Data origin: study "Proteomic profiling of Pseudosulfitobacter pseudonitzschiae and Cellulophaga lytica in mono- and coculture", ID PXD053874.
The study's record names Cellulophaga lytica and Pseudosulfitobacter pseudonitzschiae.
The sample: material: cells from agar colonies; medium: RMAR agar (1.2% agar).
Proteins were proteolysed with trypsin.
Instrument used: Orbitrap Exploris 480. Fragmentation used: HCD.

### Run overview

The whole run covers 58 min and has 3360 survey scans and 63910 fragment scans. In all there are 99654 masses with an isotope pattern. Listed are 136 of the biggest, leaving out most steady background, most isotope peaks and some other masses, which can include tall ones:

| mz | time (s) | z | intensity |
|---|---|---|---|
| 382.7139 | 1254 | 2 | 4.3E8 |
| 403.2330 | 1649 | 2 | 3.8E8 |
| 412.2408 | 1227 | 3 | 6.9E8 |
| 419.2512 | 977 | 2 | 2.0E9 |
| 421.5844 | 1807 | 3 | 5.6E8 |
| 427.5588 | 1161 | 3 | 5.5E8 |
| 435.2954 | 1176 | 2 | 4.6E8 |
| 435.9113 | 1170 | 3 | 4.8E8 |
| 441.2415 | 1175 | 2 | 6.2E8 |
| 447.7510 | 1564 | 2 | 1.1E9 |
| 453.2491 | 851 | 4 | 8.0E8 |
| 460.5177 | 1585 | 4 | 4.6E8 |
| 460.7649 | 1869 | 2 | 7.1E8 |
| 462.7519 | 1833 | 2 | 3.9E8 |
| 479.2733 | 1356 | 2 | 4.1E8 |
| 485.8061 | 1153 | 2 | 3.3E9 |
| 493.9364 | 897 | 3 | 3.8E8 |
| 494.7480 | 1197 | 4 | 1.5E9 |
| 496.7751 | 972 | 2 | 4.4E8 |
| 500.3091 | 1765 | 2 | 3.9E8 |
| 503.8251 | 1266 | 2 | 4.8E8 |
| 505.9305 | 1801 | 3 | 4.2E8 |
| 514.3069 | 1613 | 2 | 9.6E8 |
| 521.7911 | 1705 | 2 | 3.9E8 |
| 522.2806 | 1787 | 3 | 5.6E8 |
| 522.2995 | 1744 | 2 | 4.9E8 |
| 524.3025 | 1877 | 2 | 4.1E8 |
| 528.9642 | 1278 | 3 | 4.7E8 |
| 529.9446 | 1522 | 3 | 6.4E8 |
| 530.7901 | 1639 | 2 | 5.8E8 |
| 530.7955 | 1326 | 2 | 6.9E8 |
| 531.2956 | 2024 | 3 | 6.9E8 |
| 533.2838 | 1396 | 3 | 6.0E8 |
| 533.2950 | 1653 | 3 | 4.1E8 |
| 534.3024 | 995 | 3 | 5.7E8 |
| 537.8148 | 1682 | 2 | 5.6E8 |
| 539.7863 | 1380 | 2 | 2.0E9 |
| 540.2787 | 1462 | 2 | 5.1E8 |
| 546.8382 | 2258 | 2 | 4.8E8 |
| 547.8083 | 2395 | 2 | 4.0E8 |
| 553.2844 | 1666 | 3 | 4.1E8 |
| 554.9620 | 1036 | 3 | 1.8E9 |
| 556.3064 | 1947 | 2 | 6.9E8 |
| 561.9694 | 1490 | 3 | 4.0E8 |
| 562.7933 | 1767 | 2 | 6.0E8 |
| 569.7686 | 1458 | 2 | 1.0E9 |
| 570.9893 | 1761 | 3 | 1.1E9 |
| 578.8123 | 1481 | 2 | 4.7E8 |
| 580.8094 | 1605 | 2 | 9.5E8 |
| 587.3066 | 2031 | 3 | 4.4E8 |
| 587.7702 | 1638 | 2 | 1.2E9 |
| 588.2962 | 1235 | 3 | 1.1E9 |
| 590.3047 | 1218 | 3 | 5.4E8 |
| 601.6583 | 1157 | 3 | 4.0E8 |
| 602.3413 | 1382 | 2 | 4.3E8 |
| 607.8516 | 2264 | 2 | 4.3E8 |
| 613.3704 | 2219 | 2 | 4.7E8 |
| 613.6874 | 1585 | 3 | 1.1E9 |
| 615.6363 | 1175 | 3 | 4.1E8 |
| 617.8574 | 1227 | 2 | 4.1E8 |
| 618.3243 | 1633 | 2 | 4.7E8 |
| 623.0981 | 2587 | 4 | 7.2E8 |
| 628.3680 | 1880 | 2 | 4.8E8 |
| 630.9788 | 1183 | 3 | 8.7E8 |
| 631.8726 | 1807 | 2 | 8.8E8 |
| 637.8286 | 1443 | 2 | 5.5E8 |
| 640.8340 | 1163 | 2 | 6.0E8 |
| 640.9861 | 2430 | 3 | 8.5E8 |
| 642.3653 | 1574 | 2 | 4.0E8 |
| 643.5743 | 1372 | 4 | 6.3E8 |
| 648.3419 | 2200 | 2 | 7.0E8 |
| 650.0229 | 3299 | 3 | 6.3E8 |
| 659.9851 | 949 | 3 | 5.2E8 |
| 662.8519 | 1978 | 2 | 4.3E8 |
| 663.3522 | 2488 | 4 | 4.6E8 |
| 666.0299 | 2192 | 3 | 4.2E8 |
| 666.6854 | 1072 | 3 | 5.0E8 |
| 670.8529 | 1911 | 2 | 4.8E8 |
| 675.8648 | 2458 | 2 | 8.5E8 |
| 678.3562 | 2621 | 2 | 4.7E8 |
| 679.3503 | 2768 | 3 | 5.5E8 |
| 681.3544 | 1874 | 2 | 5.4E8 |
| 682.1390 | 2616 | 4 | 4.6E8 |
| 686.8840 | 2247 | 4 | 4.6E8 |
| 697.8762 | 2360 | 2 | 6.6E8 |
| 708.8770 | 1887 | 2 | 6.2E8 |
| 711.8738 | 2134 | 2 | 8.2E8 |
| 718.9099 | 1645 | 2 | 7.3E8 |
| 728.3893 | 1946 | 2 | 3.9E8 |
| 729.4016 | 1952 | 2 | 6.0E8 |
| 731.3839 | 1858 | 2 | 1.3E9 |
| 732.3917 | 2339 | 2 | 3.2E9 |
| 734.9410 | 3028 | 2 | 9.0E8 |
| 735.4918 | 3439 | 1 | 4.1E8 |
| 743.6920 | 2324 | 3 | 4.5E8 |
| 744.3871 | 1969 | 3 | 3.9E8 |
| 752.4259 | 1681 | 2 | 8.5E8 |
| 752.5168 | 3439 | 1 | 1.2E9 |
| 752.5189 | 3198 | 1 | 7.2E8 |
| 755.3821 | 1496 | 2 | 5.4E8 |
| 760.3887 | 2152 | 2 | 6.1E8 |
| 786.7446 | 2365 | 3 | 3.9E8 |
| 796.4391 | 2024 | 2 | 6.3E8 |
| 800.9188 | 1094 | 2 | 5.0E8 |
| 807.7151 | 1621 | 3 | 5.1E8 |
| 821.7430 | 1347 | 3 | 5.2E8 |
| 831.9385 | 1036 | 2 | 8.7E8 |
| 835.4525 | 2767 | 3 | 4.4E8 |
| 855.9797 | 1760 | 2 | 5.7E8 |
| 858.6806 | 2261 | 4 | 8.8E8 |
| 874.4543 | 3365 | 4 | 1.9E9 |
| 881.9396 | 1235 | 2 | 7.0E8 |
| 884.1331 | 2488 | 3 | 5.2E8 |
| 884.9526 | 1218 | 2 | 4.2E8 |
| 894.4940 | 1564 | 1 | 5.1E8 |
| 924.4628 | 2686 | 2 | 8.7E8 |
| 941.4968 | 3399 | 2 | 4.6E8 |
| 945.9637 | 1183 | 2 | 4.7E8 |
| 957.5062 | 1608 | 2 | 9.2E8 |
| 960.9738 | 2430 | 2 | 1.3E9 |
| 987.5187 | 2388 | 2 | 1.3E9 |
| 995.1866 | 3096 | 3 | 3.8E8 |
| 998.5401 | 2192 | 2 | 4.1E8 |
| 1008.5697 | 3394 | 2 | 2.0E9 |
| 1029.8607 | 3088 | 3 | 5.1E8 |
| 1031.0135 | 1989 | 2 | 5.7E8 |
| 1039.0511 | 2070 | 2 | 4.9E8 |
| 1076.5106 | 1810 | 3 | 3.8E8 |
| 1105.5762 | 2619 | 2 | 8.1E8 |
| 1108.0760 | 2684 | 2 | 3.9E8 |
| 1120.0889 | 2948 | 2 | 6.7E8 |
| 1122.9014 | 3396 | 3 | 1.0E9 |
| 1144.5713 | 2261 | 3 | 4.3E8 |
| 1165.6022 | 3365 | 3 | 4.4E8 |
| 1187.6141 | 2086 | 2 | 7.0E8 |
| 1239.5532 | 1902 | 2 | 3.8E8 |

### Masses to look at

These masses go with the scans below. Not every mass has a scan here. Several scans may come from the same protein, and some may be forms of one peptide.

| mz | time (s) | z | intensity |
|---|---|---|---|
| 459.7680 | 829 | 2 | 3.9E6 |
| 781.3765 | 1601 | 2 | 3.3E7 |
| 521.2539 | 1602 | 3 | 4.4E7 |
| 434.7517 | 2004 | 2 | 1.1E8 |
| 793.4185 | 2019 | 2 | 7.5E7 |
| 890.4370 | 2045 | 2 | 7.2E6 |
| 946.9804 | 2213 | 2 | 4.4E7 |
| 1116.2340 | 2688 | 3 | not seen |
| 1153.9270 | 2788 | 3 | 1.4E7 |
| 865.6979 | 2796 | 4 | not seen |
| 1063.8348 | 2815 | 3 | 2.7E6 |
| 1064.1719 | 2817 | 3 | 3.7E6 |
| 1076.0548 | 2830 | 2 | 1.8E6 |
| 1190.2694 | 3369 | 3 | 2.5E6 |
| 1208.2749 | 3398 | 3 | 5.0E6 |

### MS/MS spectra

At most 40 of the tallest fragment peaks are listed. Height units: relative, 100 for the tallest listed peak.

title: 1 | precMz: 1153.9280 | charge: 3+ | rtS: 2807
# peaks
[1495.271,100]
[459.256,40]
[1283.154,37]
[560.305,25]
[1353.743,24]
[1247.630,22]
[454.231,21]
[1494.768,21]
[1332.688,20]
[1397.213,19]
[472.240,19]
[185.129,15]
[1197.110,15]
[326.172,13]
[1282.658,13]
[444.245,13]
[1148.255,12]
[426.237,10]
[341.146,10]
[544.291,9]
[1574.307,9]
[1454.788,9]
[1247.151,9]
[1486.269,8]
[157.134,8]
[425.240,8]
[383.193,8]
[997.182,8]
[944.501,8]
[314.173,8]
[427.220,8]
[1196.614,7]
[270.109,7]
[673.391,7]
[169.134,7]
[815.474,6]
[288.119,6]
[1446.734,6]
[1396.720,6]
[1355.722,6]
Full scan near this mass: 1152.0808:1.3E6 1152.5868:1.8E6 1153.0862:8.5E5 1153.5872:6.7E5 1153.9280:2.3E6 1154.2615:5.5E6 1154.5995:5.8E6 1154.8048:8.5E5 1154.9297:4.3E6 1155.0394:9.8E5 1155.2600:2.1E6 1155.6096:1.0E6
Candidate peptides:
  LAEGTPVEVATSIDTDFKMTPAQLEAAITPNTK: fairly high, 90%
From: Aminotransferase (Celly_0638, F0RB71)
Assigned peaks:
y4: 459.256
y5: 560.305
y6: 673.391
y8: 815.474
y9: 944.501
y13: 1353.743
y14: 1454.788
y22++: 1196.614
y23++: 1247.151
y24++: 1282.658
y26++: 1396.720
y28++: 1494.768
b2: 185.129
b3: 314.173
b5: 472.240
y28-NH3++: 1486.269
b5-H2O: 454.231
a2: 157.134
a5: 444.245
precursor-NH3+++: 1148.255
int EGT-H2O: 270.109
int EGT: 288.119
int PVE: 326.172
int PVEV: 425.240
int ITPN: 426.237
int TPVE: 427.220
y22++ 13C: 1197.110
y24++ 13C: 1283.154
y26++ 13C: 1397.213

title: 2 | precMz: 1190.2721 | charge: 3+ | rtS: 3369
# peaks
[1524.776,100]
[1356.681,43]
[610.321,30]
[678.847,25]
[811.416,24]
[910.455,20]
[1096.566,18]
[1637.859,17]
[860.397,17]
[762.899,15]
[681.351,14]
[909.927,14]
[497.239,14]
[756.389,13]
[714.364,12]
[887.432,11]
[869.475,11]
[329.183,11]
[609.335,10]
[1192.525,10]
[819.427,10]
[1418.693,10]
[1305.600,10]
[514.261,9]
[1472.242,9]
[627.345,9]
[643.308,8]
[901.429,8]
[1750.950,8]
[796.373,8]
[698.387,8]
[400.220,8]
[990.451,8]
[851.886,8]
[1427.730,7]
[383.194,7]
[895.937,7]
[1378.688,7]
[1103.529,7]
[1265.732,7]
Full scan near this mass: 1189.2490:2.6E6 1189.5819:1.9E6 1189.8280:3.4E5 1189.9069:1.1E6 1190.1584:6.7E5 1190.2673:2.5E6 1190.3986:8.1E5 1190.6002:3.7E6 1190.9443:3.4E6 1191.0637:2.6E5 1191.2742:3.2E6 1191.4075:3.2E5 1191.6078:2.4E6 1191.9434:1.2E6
Candidate peptides:
  QSLANIAMCMLNKGDEVILPAPYWVSYSDIVK: fairly high, 90%
From: Aminotransferase (Celly_0638, F0RB71)
Assigned peaks:
y7: 811.416
y9: 1096.566
y11: 1356.681
y11++: 678.847
y12: 1427.730
y12++: 714.364
y13: 1524.776
y13++: 762.899
y14: 1637.859
y14++: 819.427
y15: 1750.950
b3: 329.183
b4: 400.220
b5: 514.261
b6: 627.345
b7: 698.387
b13: 1418.693
b16++: 860.397
b17++: 909.927
b4-NH3: 383.194
b5-NH3: 497.239
b6-H2O: 609.335
b6-NH3: 610.321
b7-NH3: 681.351
b16-NH3++: 851.886
b17-NH3++: 901.429

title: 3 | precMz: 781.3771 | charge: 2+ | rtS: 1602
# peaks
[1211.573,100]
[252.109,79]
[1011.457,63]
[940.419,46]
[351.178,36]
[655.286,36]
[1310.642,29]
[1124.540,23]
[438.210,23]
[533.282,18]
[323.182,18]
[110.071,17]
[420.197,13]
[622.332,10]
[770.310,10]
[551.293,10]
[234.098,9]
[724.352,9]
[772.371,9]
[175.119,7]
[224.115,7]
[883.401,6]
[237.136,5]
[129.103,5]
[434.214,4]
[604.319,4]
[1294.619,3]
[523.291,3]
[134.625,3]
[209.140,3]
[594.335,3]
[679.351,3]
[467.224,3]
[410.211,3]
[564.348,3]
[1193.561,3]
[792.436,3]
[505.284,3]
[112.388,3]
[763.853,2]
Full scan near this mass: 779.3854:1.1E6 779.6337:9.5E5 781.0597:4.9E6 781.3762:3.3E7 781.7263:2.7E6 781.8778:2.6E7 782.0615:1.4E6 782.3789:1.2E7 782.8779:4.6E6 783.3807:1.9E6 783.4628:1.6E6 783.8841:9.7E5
Candidate peptides:
  GGHVSIAGIDGMYER: high, 99%
From: Aminotransferase (Celly_0638, F0RB71)
Assigned peaks:
y1: 175.119
y3: 467.224
y5: 655.286
y6: 770.310
y7: 883.401
y8: 940.419
y9: 1011.457
y10: 1124.540
y11: 1211.573
y12: 1310.642
y13++: 724.352
b3: 252.109
b4: 351.178
b5: 438.210
b6: 551.293
b7: 622.332
b8: 679.351
b9: 792.436
y11-H2O: 1193.561
b3-H2O: 234.098
b5-H2O: 420.197
b6-H2O: 533.282
b7-H2O: 604.319
a3: 224.115
a4: 323.182
a7: 594.335
precursor-H2O++: 772.371
int HV-CO: 209.140
int HV: 237.136
imm(H): 110.071

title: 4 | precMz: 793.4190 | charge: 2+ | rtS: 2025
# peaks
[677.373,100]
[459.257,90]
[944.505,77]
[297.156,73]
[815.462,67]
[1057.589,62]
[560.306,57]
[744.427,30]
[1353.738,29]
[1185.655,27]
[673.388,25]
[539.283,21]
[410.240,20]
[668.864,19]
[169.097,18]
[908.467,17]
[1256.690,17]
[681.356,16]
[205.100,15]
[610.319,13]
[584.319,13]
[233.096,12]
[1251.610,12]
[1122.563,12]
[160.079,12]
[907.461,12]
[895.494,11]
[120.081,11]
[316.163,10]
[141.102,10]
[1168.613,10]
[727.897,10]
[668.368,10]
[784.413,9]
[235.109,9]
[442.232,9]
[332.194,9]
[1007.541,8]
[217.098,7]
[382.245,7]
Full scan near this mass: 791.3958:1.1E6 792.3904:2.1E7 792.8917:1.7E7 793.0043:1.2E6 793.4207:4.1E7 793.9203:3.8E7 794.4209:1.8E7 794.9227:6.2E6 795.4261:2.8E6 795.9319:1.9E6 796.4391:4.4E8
Compared with scan 1, the neutral mass is about 1873.94 Da lighter. Shared peaks include scan 1's y4, y5, y6, y8, y9 and y13.
Candidate peptides:
  MTPAQLEAAITPNTK: high, 99%
From: Aminotransferase (Celly_0638, F0RB71)
Assigned peaks:
y4: 459.257
y5: 560.306
y6: 673.388
y7: 744.427
y8: 815.462
y9: 944.505
y10: 1057.589
y11: 1185.655
y12: 1256.690
y13: 1353.738
y13++: 677.373
y14++: 727.897
b2: 233.096
y4-NH3: 442.232
y11-NH3: 1168.613
y11-H2O++: 584.319
y13-H2O++: 668.368
y13-NH3++: 668.864
a2: 205.100
precursor-H2O++: 784.413
int PA-CO: 141.102
int PA: 169.097
int PAQ: 297.156
int PAQL: 410.240
int PAQLE: 539.283
int PAQLEA: 610.319

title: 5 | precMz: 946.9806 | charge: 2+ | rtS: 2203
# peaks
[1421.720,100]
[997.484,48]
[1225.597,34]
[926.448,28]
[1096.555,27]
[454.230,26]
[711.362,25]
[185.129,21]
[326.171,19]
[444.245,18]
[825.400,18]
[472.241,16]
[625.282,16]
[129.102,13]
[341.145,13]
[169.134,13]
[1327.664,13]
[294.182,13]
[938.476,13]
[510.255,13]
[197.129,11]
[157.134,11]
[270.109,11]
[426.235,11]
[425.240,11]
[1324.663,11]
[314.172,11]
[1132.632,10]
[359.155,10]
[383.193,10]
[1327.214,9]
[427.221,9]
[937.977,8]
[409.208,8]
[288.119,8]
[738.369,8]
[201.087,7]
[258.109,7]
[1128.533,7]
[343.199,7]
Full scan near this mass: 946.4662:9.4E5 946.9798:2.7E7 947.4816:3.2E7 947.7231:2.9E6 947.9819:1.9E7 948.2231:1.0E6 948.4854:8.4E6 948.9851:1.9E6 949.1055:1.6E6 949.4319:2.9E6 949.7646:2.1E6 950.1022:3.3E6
Compared with scan 1, this peptide measures about 1566.82 Da lighter. The peaks in common include that scan's b2, b3 and b5. Shifted by that mass, divided by the ion's charge: that scan's y28++ to 711.362 (y13++ here).
Candidate peptides:
  LAEGTPVEVATSIDTDFK: high, 99%
From: Aminotransferase (Celly_0638, F0RB71)
Assigned peaks:
y2: 294.182
y3: 409.208
y4: 510.255
y5: 625.282
y6: 738.369
y7: 825.400
y8: 926.448
y9: 997.484
y10: 1096.555
y11: 1225.597
y12: 1324.663
y13: 1421.720
y13++: 711.362
b2: 185.129
b3: 314.172
b5: 472.241
y1-H2O: 129.102
b5-H2O: 454.230
a2: 157.134
a5: 444.245
precursor-H2O++: 937.977
int PV-CO: 169.134
int PV: 197.129
int AE: 201.087
int AEG: 258.109
int EGT-H2O: 270.109
int EGT: 288.119
int PVE: 326.171
int AEGT: 359.155
int PVEV: 425.240
int TPVE: 427.221
precursor-H2O++ 13C: 938.476

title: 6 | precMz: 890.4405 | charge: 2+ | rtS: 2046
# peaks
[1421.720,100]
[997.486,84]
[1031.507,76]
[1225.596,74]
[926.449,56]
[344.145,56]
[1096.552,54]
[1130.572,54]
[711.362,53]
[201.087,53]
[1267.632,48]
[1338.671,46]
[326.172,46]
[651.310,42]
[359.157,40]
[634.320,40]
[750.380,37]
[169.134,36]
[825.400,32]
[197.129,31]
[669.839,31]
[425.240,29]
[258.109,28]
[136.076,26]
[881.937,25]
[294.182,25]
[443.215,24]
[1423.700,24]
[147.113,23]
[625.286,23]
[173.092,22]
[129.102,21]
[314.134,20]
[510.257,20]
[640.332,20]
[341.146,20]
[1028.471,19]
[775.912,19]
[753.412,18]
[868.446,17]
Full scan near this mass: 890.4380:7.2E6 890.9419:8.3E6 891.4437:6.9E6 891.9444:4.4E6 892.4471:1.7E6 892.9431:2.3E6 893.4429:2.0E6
Compared with scan 5, the neutral mass is about 113.08 Da lighter. The peaks in common include scan 5's y5, y7, y8, y9, y10, y11, y13 and y13++. Moved by the same mass: scan 5's b3 to 201.087 (b2 here), b5 to 359.157 (b4 here).
Candidate peptides:
  AEGTPVEVATSIDTDFK: high, 99%
From: Aminotransferase (Celly_0638, F0RB71)
Assigned peaks:
y1: 147.113
y2: 294.182
y4: 510.257
y5: 625.286
y7: 825.400
y8: 926.449
y9: 997.486
y10: 1096.552
y11: 1225.596
y13: 1421.720
y13++: 711.362
b2: 201.087
b3: 258.109
b4: 359.157
y1-H2O: 129.102
b4-H2O: 341.146
a2: 173.092
int PV-CO: 169.134
int PV: 197.129
int PVE: 326.172
int PVEV: 425.240

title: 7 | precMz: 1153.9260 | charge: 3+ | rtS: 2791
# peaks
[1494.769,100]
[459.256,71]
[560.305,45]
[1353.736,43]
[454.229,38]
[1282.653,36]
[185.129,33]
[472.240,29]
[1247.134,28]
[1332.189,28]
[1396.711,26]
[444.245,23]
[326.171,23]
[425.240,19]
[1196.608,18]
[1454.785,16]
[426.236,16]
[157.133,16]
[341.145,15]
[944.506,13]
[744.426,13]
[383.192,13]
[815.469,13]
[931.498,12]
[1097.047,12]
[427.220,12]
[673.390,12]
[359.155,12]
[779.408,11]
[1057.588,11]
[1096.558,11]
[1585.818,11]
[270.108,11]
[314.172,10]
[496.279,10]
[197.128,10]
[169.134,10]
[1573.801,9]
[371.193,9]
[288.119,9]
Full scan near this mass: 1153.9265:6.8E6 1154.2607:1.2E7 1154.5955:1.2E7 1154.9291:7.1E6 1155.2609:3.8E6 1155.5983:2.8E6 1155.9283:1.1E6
The same precursor as scan 1 and at about the same time. The peaks in common include scan 1's y9, y13, y14, y22++, y23++, y24++, y26++ and y28++.
Candidate peptides:
  LAEGTPVEVATSIDTDFKMTPAQLEAAITPNTK: high, 99%
From: Aminotransferase (Celly_0638, F0RB71)
Assigned peaks:
y4: 459.256
y5: 560.305
y6: 673.390
y7: 744.426
y8: 815.469
y9: 944.506
y10: 1057.588
y13: 1353.736
y14: 1454.785
y15: 1585.818
y20++: 1096.558
y22++: 1196.608
y23++: 1247.134
y24++: 1282.653
y25++: 1332.189
y26++: 1396.711
y28++: 1494.769
y30++: 1573.801
b2: 185.129
b3: 314.172
b4: 371.193
b5: 472.240
b5-H2O: 454.229
a2: 157.133
a5: 444.245
int PV-CO: 169.134
int PV: 197.128
int EGT-H2O: 270.108
int EGT: 288.119
int PVE: 326.171
int AEGT: 359.155
int PVEV: 425.240
int ITPN: 426.236
int TPVE: 427.220
int PVEVA: 496.279

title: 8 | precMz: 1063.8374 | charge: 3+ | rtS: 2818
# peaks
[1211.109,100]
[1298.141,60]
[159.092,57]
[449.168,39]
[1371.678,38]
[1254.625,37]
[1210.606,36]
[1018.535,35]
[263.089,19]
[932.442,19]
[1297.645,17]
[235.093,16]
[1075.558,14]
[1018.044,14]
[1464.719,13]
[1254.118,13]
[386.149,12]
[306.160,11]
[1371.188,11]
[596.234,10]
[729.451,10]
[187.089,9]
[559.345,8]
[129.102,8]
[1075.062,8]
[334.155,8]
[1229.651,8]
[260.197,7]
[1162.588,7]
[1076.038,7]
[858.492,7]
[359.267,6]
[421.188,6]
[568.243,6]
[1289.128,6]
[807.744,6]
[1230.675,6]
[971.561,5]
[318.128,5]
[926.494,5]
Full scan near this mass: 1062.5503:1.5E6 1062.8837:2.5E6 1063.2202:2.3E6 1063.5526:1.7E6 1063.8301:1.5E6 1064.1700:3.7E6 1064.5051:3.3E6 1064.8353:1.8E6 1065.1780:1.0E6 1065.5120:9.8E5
Candidate peptides:
  MMWFSSPC[+71.0371]NPSGSVYSKEELEGLAEVLK: fairly high, 90%
From: Aminotransferase (Celly_0638, F0RB71)
Assigned peaks:
y2: 260.197
y3: 359.267
y5: 559.345
y7: 729.451
y8: 858.492
y9: 971.561
y11: 1229.651
y19++: 1018.044
y20++: 1075.062
y22++: 1210.606
y23++: 1254.118
y24++: 1297.645
y25++: 1371.188
b2: 263.089
b3: 449.168
b4: 596.234
y1-H2O: 129.102
y24-NH3++: 1289.128
a2: 235.093
a4: 568.243
int WF-CO: 306.160
int MW: 318.128
int WF: 334.155
int PC[+71.0371]N: 386.149
int WFS: 421.188
imm(W): 159.092
y20++ 13C: 1075.558
y22++ 13C: 1211.109
y23++ 13C: 1254.625

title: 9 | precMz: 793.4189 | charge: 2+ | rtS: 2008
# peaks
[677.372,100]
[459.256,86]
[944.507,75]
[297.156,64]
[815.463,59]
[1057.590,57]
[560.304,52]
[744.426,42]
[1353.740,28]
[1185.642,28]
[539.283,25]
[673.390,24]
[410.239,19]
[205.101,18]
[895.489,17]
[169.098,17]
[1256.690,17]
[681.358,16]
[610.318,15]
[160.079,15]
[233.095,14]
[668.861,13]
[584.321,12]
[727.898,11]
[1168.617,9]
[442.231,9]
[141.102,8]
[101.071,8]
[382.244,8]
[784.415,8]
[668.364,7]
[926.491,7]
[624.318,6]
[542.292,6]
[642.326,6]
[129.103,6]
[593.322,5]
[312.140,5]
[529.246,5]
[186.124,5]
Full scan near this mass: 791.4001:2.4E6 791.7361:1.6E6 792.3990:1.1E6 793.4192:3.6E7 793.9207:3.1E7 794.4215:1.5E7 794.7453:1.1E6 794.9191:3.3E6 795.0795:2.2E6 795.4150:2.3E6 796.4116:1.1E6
Same precursor as scan 4 and at about the same time. Shared peaks include scan 4's y8, y9, y10, y11, y12, y13, y13++ and y14++.
Candidate peptides:
  MTPAQLEAAITPNTK: high, 99%
From: Aminotransferase (Celly_0638, F0RB71)
Assigned peaks:
y4: 459.256
y5: 560.304
y6: 673.390
y7: 744.426
y8: 815.463
y9: 944.507
y10: 1057.590
y11: 1185.642
y11++: 593.322
y12: 1256.690
y13: 1353.740
y13++: 677.372
y14++: 727.898
b2: 233.095
b5: 529.246
b6: 642.326
y1-H2O: 129.103
y4-NH3: 442.231
y5-H2O: 542.292
y9-H2O: 926.491
y11-NH3: 1168.617
y11-H2O++: 584.321
y13-H2O++: 668.364
y13-NH3++: 668.861
b3-H2O: 312.140
b6-H2O: 624.318
a2: 205.101
precursor-H2O++: 784.415
int PA-CO: 141.102
int PA: 169.098
int PAQ: 297.156
int PAQL: 410.239
int PAQLE: 539.283
int PAQLEA: 610.318
imm(Q): 101.071

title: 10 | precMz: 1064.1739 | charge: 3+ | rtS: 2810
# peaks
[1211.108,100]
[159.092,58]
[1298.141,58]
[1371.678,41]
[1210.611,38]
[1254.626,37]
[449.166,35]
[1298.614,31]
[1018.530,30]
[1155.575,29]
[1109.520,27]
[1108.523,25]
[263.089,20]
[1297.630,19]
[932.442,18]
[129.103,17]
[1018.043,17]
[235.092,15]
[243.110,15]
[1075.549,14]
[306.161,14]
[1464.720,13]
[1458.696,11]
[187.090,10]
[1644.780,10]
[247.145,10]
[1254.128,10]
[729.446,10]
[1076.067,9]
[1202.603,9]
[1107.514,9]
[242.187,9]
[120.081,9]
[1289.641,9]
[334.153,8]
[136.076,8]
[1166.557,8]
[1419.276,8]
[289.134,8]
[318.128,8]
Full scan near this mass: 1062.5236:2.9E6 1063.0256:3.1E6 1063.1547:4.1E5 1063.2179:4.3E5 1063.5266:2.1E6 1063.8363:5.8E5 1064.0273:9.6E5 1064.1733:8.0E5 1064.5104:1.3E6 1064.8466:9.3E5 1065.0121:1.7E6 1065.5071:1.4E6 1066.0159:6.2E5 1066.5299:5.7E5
Against scan 8, the neutral mass is about 1.01 Da heavier. The peaks in common include scan 8's b2, b3 and y19++. Shifted by that mass, divided by the ion's charge: scan 8's y20++ to 1075.549, y22++ to 1211.108, y23++ to 1254.626, y24++ to 1298.141, y25++ to 1371.678.
Candidate peptides:
  MMWFSSPC[+71.0371]N[+0.9840]PSGSVYSKEELEGLAEVLK: low, 50%
  MMWFSSPC[+71.0371]NPSGSVYSKEELEGLAEVLK isolated at M+1: low, 40%
From: Aminotransferase (Celly_0638, F0RB71)
Assigned peaks (first sequence):
y19++: 1018.043
y20++: 1075.549
y22++: 1211.108
y23++: 1254.626
y24++: 1298.141
y25++: 1371.678
y26++: 1464.720
b2: 263.089
b3: 449.166
y1-H2O: 129.103
y2-H2O: 242.187
y22-NH3++: 1202.603
y24-NH3++: 1289.641
a2: 235.092
int MW: 318.128
imm(F): 120.081
imm(Y): 136.076
imm(W): 159.092

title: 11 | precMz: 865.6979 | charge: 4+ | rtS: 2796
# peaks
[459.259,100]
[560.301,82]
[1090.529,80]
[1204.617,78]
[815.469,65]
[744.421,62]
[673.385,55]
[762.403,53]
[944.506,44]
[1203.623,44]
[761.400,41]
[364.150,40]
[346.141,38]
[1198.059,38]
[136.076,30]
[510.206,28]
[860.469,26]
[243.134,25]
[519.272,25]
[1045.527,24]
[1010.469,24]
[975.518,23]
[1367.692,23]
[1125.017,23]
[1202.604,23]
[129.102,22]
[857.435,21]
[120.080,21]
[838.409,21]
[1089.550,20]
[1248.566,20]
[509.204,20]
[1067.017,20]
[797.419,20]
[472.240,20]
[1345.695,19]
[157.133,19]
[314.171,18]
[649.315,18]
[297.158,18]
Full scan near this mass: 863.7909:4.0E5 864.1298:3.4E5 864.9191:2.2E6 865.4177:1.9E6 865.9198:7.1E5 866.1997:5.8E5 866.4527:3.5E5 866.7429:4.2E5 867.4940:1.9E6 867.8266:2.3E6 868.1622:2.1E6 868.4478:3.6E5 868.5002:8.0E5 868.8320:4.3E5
Same neutral mass as scan 1, at another charge and at about the same time. Shared peaks include scan 1's b3, b5, y4, y5, y6, y8 and y9.
Candidate peptides:
  LAEGTPVEVATSIDTDFKMTPAQLEAAITPNTK: fairly high, 90%
From: Aminotransferase (Celly_0638, F0RB71)
Assigned peaks:
y4: 459.259
y5: 560.301
y6: 673.385
y7: 744.421
y8: 815.469
y9: 944.506
b3: 314.171
b5: 472.240
b8: 797.419
y1-H2O: 129.102
a2: 157.133
int PAQ: 297.158
imm(F): 120.080
Looks chimeric with: DFTYIDNVIEMNVR (2+, m/z 864.92): b3 364.150, y4 519.272, y6 761.400, y7 860.469

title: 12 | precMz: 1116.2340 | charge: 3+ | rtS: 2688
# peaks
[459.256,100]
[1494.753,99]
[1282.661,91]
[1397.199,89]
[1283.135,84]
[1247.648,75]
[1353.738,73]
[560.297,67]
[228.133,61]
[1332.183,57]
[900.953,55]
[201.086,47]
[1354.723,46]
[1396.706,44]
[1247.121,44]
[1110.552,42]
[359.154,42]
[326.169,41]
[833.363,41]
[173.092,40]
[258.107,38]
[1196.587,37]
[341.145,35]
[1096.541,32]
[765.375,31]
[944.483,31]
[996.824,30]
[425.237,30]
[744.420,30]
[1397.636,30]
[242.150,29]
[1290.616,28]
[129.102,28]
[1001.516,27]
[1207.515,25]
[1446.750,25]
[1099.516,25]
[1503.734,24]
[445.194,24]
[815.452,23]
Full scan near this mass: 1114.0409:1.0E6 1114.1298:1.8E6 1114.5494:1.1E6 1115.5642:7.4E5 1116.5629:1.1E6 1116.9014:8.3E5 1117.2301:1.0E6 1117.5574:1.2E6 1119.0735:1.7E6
Relative to scan 7, the neutral mass is about 113.08 Da lighter. Shared peaks include that scan's y13, y20++, y22++, y23++, y24++, y25++, y26++ and y28++. Shifted by that mass: scan 7's b5 to 359.154 (b4 here).
Candidate peptides:
  AEGTPVEVATSIDTDFKMTPAQLEAAITPNTK: fairly high, 90%
From: Aminotransferase (Celly_0638, F0RB71)
Assigned peaks:
y4: 459.256
y5: 560.297
y7: 744.420
y8: 815.452
y9: 944.483
y13: 1353.738
y20++: 1096.541
y22++: 1196.587
y23++: 1247.121
y24++: 1282.661
y25++: 1332.183
y26++: 1396.706
y28++: 1494.753
b2: 201.086
b3: 258.107
b4: 359.154
y1-H2O: 129.102
b4-H2O: 341.145
b8-H2O: 765.375
a2: 173.092
precursor-NH3+++: 1110.552
int QL: 242.150
int PVE: 326.169
int PVEV: 425.237
y26++ 13C: 1397.199

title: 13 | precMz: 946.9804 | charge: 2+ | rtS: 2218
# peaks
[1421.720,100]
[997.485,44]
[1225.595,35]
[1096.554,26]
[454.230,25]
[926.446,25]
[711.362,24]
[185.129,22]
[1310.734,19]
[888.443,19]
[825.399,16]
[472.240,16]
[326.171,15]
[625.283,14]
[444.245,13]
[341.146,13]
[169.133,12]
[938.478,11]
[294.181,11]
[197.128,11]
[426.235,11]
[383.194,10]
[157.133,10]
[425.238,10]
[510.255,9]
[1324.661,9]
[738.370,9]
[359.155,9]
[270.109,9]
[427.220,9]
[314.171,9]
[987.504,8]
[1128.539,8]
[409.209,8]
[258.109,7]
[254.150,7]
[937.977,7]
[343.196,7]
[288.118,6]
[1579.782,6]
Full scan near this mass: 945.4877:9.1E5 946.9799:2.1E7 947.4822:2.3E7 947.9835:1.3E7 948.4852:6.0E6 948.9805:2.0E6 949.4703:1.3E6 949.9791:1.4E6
The same precursor as scan 5 and at about the same time. Recurring here: that scan's y7, y8, y9, y10, y11, y12, y13 and y13++.
Candidate peptides:
  LAEGTPVEVATSIDTDFK: high, 99%
From: Aminotransferase (Celly_0638, F0RB71)
Assigned peaks:
y2: 294.181
y3: 409.209
y4: 510.255
y5: 625.283
y6: 738.370
y7: 825.399
y8: 926.446
y9: 997.485
y10: 1096.554
y11: 1225.595
y12: 1324.661
y13: 1421.720
y13++: 711.362
y15: 1579.782
b2: 185.129
b3: 314.171
b5: 472.240
b5-H2O: 454.230
a2: 157.133
a5: 444.245
precursor-H2O++: 937.977
int PV-CO: 169.133
int PV: 197.128
int AEG: 258.109
int EGT-H2O: 270.109
int EGT: 288.118
int PVE: 326.171
int AEGT: 359.155
int PVEV: 425.238
int TPVE: 427.220
precursor-H2O++ 13C: 938.478

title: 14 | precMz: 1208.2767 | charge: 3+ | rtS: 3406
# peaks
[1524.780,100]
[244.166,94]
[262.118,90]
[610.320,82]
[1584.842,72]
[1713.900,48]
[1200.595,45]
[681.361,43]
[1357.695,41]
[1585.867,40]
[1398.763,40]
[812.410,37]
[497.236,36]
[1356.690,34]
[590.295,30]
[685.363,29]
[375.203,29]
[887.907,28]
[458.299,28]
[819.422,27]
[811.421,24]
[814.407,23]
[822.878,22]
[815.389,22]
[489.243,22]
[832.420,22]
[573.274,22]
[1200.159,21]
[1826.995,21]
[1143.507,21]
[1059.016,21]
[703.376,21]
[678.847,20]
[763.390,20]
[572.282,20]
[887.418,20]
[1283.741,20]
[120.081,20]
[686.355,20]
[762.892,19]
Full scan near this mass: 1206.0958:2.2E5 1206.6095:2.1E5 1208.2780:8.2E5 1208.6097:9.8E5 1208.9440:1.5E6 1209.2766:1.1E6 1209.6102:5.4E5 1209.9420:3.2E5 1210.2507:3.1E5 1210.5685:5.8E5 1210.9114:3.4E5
Compared with scan 2, this peptide measures about 54.01 Da heavier. The peaks in common include scan 2's y7, y11, y11++, y13, y13++ and y14++. Moved by the same mass, divided by the ion's charge: scan 2's b6 to 681.361 (b7 here), b16++ to 887.418.
Candidate peptides:
  [-17.0265]-QSLANIAMC[+71.0371]MLNKGDEVILPAPYWVSYSDIVK: fairly high, 90%
From: Aminotransferase (Celly_0638, F0RB71)
Assigned peaks:
y7: 811.421
y11: 1356.690
y11++: 678.847
y13: 1524.780
y13++: 762.892
y14++: 819.422
b5: 497.236
b6: 610.320
b7: 681.361
b8: 812.410
b15++: 822.878
b16++: 887.418
y13++ 13C: 763.390
y11 13C: 1357.695

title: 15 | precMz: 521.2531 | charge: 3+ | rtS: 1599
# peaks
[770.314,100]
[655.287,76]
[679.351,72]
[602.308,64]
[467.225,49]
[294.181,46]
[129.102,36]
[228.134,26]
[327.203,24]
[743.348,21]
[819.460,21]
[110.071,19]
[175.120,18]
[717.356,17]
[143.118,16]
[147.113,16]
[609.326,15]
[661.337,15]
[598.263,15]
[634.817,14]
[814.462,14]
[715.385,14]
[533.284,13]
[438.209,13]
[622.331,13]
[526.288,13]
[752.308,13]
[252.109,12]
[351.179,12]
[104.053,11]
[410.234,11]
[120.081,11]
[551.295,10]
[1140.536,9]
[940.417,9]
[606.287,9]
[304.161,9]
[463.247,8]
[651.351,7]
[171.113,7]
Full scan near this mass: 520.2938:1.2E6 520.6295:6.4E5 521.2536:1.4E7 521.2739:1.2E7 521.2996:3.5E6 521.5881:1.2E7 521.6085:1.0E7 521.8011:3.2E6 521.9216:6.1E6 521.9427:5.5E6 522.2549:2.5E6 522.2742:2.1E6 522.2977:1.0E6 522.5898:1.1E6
The same neutral mass as scan 3, in a different charge state and at about the same time. The peaks in common include that scan's b6, b7, b8, y1, y3, y5, y6 and y8.
Candidate peptides:
  GGHVSIAGIDGMYER: high, 99%
From: Aminotransferase (Celly_0638, F0RB71)
Assigned peaks:
y1: 175.120
y2: 304.161
y3: 467.225
y4: 598.263
y5: 655.287
y6: 770.314
y8: 940.417
y11++: 606.287
b3: 252.109
b4: 351.179
b5: 438.209
b6: 551.295
b7: 622.331
b8: 679.351
y6-H2O: 752.308
b6-H2O: 533.284
b8-H2O: 661.337
int GI-CO: 143.118
int GI: 171.113
imm(M): 104.053
imm(H): 110.071

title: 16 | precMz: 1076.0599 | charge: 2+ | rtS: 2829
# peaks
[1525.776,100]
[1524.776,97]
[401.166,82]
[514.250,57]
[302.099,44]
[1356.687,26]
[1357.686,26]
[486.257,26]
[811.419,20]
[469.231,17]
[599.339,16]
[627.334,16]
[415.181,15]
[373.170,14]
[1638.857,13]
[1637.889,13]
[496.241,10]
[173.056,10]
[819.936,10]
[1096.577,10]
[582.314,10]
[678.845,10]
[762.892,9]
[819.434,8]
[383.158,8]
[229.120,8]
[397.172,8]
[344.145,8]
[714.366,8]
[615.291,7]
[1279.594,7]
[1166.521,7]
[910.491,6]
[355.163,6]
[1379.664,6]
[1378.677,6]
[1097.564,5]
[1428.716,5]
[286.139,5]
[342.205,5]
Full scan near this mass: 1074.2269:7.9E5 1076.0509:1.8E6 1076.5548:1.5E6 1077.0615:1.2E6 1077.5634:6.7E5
Against scan 2, the neutral mass is about 1417.69 Da lighter. The peaks in common include that scan's y7, y9, y11, y11++, y12++, y13, y13++ and y14++.
Candidate peptides:
  GDEVILPAPYWVSYSDIVK: high, 99%
From: Aminotransferase (Celly_0638, F0RB71)
Assigned peaks:
y7: 811.419
y8: 910.491
y9: 1096.577
y11: 1356.687
y11++: 678.845
y12++: 714.366
y13: 1524.776
y13++: 762.892
y14++: 819.434
b2: 173.056
b3: 302.099
b4: 401.166
b5: 514.250
b6: 627.334
b4-H2O: 383.158
b5-H2O: 496.241
a4: 373.170
a5: 486.257
a6: 599.339
int EV: 229.120
int EVI: 342.205
int DEV: 344.145
int PAPYW: 615.291
y14++ 13C: 819.936
y11 13C: 1357.686
y13 13C: 1525.776

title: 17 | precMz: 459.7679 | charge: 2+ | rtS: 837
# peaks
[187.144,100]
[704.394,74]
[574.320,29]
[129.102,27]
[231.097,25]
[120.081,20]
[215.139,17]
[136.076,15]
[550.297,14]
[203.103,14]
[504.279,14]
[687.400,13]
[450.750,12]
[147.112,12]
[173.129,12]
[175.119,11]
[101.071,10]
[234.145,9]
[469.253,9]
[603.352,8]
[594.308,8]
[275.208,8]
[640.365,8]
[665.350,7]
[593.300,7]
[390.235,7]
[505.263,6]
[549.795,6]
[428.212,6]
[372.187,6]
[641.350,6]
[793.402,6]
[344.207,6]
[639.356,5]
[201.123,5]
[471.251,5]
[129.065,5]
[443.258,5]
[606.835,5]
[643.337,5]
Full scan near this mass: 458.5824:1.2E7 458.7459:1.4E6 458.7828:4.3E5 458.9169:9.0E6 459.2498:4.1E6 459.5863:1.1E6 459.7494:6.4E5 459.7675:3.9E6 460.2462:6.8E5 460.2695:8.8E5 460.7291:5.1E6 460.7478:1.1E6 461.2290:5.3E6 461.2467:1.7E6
Candidate peptides:
  TITVNGVSK: high, 99%
From: Aminotransferase (Celly_0638, F0RB71)
Assigned peaks:
y1: 147.112
y2: 234.145
y4: 390.235
y5: 504.279
y6: 603.352
y7: 704.394
b2: 215.139
y1-H2O: 129.102
a2: 187.144
int TV-CO: 173.129
int TV: 201.123
int TVNG: 372.187

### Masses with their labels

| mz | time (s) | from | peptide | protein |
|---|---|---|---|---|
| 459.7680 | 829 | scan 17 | TITVNGVSK | Aminotransferase (F0RB71) |
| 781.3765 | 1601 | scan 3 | GGHVSIAGIDGMYER | Aminotransferase (F0RB71) |
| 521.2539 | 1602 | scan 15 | GGHVSIAGIDGMYER | Aminotransferase (F0RB71) |
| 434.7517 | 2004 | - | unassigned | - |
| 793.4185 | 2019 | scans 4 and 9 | MTPAQLEAAITPNTK | Aminotransferase (F0RB71) |
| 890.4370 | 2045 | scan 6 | AEGTPVEVATSIDTDFK | Aminotransferase (F0RB71) |
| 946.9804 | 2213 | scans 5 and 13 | LAEGTPVEVATSIDTDFK | Aminotransferase (F0RB71) |
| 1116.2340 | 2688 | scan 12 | AEGTPVEVATSIDTDFKMTPAQLEAAITPNTK | Aminotransferase (F0RB71) |
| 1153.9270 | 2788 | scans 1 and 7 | LAEGTPVEVATSIDTDFKMTPAQLEAAITPNTK | Aminotransferase (F0RB71) |
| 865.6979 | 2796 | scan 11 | LAEGTPVEVATSIDTDFKMTPAQLEAAITPNTK | Aminotransferase (F0RB71) |
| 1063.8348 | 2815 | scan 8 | MMWFSSPC[+71.0371]NPSGSVYSKEELEGLAEVLK | Aminotransferase (F0RB71) |
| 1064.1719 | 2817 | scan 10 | MMWFSSPC[+71.0371]N[+0.9840]PSGSVYSKEELEGLAEVLK (uncertain) | Aminotransferase (F0RB71) |
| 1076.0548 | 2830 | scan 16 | GDEVILPAPYWVSYSDIVK | Aminotransferase (F0RB71) |
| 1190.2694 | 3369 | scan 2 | QSLANIAMCMLNKGDEVILPAPYWVSYSDIVK | Aminotransferase (F0RB71) |
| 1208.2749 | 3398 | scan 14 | [-17.0265]-QSLANIAMC[+71.0371]MLNKGDEVILPAPYWVSYSDIVK | Aminotransferase (F0RB71) |

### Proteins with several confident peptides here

- Scans 1, 2, 3, 4, 5, 6, 7, 8, 9, 10, 11, 12, 13, 14, 15, 16 and 17: 10 peptides of Aminotransferase (Celly_0638, F0RB71). These scans cover residues 103-195 and 215-238 of its 394 residues.